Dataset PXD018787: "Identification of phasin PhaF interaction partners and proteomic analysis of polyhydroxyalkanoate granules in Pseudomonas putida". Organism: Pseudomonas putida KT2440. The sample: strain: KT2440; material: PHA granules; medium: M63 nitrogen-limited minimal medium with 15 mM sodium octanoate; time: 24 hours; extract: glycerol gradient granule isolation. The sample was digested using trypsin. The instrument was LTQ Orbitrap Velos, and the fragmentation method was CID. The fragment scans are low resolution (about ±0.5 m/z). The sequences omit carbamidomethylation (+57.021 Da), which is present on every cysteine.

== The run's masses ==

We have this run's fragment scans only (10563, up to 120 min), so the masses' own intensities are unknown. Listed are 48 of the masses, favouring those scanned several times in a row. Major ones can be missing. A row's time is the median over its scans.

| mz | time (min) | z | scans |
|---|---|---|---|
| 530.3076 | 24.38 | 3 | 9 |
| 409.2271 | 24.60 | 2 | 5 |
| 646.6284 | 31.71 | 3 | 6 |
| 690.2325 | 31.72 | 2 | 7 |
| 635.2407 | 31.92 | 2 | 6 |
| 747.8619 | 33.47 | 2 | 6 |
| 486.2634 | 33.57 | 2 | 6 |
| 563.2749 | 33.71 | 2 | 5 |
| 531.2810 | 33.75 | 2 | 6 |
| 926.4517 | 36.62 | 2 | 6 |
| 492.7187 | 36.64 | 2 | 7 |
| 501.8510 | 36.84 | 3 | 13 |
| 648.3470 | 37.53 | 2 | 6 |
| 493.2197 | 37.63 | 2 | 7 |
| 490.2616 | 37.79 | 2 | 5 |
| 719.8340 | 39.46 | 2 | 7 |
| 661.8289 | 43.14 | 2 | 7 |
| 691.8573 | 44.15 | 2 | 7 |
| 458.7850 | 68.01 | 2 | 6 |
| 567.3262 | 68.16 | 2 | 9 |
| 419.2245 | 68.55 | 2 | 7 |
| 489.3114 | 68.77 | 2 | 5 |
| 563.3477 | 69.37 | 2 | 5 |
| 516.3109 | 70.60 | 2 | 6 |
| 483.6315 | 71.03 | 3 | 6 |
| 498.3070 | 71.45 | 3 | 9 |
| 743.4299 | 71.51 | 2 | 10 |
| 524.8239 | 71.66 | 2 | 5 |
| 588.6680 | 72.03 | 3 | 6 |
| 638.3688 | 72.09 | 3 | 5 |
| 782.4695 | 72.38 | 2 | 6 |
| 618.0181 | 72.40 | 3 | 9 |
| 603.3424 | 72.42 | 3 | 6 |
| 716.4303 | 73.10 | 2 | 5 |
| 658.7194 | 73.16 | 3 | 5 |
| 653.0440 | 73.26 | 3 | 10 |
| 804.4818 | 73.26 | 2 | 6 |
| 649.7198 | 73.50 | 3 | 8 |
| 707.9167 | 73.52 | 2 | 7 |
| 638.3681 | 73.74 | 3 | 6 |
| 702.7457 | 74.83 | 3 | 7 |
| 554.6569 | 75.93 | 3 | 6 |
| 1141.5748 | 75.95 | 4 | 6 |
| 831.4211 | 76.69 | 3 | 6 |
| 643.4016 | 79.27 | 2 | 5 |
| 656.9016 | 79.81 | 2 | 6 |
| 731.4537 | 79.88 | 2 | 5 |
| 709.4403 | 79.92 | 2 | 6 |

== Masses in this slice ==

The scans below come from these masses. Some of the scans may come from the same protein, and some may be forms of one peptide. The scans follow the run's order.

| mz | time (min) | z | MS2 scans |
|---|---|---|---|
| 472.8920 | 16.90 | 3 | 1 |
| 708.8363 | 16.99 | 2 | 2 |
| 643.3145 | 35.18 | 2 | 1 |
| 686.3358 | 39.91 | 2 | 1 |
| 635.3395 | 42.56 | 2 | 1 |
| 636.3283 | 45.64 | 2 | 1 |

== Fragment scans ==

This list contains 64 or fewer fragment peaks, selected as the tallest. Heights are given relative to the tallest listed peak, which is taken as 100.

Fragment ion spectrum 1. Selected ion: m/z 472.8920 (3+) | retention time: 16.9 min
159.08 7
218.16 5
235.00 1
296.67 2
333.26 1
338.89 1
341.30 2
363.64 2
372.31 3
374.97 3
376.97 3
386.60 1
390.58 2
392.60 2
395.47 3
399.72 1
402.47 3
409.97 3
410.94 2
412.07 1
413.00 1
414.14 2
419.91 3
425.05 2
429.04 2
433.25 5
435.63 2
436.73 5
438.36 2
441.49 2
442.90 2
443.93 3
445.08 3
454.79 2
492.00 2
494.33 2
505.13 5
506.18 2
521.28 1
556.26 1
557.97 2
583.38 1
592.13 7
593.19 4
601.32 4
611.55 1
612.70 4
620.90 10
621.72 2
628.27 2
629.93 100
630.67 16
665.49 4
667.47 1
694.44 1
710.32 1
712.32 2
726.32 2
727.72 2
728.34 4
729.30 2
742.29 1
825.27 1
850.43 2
Best candidate: SAGSQHASVSGETAK [near certain]
Peak assignments:
mz,ion
159.08,b2
218.16,y2
296.67,y6++
363.64,b8++
505.13,y5
506.18,y5 M+1
557.97,y11++
601.32,y12++
620.90,y13-H2O++
629.93,y13++
665.49,y14++

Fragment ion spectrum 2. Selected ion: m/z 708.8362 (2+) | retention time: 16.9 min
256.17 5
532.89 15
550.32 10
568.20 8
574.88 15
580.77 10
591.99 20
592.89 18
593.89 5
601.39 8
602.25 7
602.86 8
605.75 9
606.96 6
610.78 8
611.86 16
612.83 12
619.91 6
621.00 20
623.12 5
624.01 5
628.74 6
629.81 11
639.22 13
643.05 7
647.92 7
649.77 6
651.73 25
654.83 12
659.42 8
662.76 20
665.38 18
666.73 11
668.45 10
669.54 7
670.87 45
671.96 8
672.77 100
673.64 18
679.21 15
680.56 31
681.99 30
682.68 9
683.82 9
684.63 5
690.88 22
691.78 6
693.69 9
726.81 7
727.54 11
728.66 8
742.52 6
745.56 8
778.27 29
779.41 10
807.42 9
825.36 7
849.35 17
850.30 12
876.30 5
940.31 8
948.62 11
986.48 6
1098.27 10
Same neutral mass as scan 1, at another charge and at about the same time. Recurring here: that scan's y12++, y13++ and y14++.
Best candidate: SAGSQHASVSGETAK [near certain]
Peak assignments:
mz,ion
568.20,b6
601.39,y12++
629.81,y13++
639.22,b7
665.38,y14++
778.27,y8
779.41,y8 M+1
825.36,b9
849.35,y9
986.48,y10
1098.27,b12

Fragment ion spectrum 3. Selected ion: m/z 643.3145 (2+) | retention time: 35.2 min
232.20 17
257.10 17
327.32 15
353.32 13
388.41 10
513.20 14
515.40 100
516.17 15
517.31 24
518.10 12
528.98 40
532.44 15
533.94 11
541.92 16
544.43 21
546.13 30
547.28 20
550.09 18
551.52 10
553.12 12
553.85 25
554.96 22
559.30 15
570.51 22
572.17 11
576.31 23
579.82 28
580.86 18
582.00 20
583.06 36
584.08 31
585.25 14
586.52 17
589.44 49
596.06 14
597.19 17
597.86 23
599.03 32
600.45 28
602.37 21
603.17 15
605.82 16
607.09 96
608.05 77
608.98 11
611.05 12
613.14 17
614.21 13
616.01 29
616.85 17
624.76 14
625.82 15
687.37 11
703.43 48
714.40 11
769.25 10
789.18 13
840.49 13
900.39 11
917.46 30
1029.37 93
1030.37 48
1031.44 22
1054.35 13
Best candidate: AGQPTQGEWVGR [very likely]
Peak assignments:
mz,ion
232.20,y2
257.10,b3
515.40,y9++
517.31,y4
583.06,b6
703.43,y6
769.25,b8
1029.37,y9
1030.37,y9 M+1
1054.35,b10

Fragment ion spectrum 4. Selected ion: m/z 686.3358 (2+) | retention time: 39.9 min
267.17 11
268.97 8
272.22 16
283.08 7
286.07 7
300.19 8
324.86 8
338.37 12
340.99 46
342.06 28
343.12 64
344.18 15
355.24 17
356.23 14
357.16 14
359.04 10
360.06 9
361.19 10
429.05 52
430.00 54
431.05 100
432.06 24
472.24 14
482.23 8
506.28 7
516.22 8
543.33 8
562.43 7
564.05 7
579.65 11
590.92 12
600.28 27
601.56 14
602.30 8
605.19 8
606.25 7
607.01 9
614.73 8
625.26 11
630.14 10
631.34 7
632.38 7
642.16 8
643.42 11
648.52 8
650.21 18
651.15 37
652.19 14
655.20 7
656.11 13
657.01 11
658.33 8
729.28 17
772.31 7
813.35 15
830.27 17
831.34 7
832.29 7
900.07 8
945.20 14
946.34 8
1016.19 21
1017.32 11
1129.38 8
Best candidate: ELLADTEGAEAPR [near certain]
Peak assignments:
mz,ion
272.22,y2
343.12,y3
472.24,y4
543.33,y5
600.28,y6
625.26,b6-H2O
643.42,b6
729.28,y7
772.31,b7
813.35,y8-NH3
830.27,y8
831.34,y8 M+1
945.20,y9
946.34,y9 M+1
1016.19,y10
1017.32,y10 M+1
1129.38,y11

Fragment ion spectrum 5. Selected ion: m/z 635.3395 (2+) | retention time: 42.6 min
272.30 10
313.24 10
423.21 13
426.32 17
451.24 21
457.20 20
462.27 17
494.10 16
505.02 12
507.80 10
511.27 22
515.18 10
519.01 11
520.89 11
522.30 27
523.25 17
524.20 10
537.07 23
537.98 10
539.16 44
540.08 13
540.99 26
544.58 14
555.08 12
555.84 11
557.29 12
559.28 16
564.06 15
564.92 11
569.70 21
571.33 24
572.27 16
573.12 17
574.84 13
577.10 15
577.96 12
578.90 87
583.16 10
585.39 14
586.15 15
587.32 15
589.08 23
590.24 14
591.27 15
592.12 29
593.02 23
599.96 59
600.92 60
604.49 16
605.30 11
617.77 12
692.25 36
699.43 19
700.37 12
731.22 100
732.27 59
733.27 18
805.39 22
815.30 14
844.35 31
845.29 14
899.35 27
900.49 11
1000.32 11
Best candidate: LLAQLPEGDASR [very likely]
Peak assignments:
mz,ion
426.32,b4
505.02,y5
511.27,a5
522.30,b5-NH3 or y10++
539.16,b5
540.08,b5 M+1
578.90,y11++
731.22,y7
732.27,y7 M+1
805.39,b8-NH3
844.35,y8
845.29,y8 M+1

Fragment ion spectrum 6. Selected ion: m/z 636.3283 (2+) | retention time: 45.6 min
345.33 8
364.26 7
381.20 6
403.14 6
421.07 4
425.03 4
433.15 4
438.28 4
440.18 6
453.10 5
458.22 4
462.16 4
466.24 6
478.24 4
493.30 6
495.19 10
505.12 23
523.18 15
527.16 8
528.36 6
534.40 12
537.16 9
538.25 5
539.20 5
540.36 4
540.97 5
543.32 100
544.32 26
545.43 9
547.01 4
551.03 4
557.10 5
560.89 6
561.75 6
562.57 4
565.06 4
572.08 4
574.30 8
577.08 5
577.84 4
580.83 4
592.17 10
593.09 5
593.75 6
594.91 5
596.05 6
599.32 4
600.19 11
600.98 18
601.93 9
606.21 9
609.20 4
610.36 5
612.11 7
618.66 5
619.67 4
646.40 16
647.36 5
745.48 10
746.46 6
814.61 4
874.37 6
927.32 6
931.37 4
Best candidate: ADPNEVTSLGLR [near certain]
Peak assignments:
mz,ion
345.33,y3
381.20,b4-NH3
458.22,y4
495.19,y9++
527.16,b5
534.40,y10-H2O++
543.32,y10++
600.98,y11++
609.20,b6-NH3
646.40,y6
647.36,y6 M+1
745.48,y7
927.32,b9

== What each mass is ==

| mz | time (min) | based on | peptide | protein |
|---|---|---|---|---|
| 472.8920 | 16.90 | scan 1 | SAGSQHASVSGETAK | ftsH |
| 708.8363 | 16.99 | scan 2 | SAGSQHASVSGETAK | ftsH |
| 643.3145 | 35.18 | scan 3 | AGQPTQGEWVGR | cycH |
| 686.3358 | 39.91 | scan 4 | ELLADTEGAEAPR | cycH |
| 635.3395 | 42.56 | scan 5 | LLAQLPEGDASR | cycH |
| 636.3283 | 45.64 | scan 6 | ADPNEVTSLGLR | cycH |

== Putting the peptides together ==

- Scans 3, 4, 5 and 6: 4 peptides of Cytochrome c-type biogenesis protein (cycH, A0A140FWM3). These scans cover residues 74-86, 216-227, 247-258 and 366-377 of its 398 residues.